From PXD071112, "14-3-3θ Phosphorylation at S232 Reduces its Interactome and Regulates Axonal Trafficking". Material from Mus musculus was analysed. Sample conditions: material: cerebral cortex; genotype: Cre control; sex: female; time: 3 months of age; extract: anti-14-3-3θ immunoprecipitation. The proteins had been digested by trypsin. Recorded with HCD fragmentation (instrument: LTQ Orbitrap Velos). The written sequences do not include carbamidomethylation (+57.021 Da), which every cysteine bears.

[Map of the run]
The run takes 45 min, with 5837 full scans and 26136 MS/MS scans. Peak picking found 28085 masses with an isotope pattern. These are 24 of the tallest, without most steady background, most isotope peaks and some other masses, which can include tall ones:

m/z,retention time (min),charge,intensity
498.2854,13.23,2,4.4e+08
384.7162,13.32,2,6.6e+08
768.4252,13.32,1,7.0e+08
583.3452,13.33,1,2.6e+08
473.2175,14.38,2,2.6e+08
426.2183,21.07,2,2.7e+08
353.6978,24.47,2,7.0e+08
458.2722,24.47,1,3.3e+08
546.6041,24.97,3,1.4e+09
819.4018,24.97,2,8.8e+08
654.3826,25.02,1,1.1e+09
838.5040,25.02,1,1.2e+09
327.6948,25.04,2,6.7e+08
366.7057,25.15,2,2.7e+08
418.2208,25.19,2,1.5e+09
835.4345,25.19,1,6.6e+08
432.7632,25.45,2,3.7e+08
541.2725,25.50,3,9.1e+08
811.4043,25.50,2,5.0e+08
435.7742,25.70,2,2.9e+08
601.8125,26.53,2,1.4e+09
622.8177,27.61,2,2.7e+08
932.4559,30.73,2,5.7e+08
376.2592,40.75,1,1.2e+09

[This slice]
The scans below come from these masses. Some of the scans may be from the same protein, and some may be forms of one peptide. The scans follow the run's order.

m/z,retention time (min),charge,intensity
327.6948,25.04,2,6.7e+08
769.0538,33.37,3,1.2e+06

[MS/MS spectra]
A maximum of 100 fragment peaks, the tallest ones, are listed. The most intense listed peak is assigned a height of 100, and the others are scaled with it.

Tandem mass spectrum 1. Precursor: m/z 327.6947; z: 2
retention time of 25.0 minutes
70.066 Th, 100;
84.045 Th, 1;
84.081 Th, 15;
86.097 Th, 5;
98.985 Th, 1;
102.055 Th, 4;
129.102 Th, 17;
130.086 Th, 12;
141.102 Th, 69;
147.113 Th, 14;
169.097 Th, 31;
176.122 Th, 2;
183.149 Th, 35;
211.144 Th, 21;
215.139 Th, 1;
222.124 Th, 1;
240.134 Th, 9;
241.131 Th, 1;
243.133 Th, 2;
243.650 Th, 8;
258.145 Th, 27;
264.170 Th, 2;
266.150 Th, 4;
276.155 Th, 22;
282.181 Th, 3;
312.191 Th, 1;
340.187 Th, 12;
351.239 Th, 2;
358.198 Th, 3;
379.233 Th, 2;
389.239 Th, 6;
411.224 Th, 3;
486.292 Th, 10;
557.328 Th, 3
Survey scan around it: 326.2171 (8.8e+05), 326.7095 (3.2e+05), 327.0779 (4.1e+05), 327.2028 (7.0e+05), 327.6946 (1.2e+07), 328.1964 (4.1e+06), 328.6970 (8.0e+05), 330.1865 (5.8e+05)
Fragment assignments: nothing assigned
Potential peptides: unassigned

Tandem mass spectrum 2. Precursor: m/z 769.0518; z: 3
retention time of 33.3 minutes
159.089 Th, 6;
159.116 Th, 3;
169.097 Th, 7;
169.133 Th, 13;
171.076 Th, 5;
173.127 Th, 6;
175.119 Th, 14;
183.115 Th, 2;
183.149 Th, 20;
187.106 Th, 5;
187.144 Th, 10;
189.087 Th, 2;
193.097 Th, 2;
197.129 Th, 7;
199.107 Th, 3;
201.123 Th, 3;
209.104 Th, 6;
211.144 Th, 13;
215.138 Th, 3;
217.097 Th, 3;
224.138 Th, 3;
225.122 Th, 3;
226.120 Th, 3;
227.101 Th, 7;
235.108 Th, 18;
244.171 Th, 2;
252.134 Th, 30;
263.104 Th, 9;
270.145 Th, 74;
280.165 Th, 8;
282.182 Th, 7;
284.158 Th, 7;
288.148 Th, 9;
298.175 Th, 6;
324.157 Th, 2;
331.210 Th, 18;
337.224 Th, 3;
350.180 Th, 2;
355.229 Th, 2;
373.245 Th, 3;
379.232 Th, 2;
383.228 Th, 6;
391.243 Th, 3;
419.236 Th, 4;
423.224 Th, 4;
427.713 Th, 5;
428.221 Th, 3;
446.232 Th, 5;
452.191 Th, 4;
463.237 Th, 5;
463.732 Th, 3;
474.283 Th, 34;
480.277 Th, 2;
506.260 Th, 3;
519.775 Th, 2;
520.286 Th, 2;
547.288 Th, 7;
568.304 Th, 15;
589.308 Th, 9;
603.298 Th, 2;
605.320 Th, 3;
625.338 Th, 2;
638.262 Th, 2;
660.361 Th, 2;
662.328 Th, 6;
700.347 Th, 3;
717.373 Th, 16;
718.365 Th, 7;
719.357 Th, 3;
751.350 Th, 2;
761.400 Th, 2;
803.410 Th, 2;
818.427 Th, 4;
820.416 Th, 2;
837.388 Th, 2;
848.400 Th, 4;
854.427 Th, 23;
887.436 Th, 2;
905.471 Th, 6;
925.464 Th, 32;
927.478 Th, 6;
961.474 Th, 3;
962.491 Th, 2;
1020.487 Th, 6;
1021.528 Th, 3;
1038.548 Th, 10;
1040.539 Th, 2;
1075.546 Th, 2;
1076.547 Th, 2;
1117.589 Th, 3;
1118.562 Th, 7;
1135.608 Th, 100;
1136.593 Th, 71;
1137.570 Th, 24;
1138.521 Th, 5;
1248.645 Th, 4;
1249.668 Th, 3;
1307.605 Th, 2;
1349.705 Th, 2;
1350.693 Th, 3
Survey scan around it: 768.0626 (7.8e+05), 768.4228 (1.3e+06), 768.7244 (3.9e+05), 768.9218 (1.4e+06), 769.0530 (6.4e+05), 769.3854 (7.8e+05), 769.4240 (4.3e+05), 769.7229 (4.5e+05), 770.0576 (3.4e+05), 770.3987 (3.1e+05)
Fragment assignments: nothing assigned
Potential peptides: not identified

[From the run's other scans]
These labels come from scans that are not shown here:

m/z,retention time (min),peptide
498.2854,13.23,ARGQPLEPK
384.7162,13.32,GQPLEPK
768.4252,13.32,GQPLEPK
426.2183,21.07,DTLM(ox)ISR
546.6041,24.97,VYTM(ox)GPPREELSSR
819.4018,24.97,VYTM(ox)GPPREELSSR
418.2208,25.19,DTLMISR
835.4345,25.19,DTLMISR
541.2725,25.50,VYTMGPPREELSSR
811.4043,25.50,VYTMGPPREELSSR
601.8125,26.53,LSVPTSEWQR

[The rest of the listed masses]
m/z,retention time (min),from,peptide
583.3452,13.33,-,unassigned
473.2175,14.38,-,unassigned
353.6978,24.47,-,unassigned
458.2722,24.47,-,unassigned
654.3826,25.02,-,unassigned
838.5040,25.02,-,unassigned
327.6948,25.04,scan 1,unassigned
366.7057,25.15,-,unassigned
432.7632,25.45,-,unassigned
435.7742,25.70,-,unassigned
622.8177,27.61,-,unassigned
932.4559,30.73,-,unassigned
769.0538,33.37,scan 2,unassigned
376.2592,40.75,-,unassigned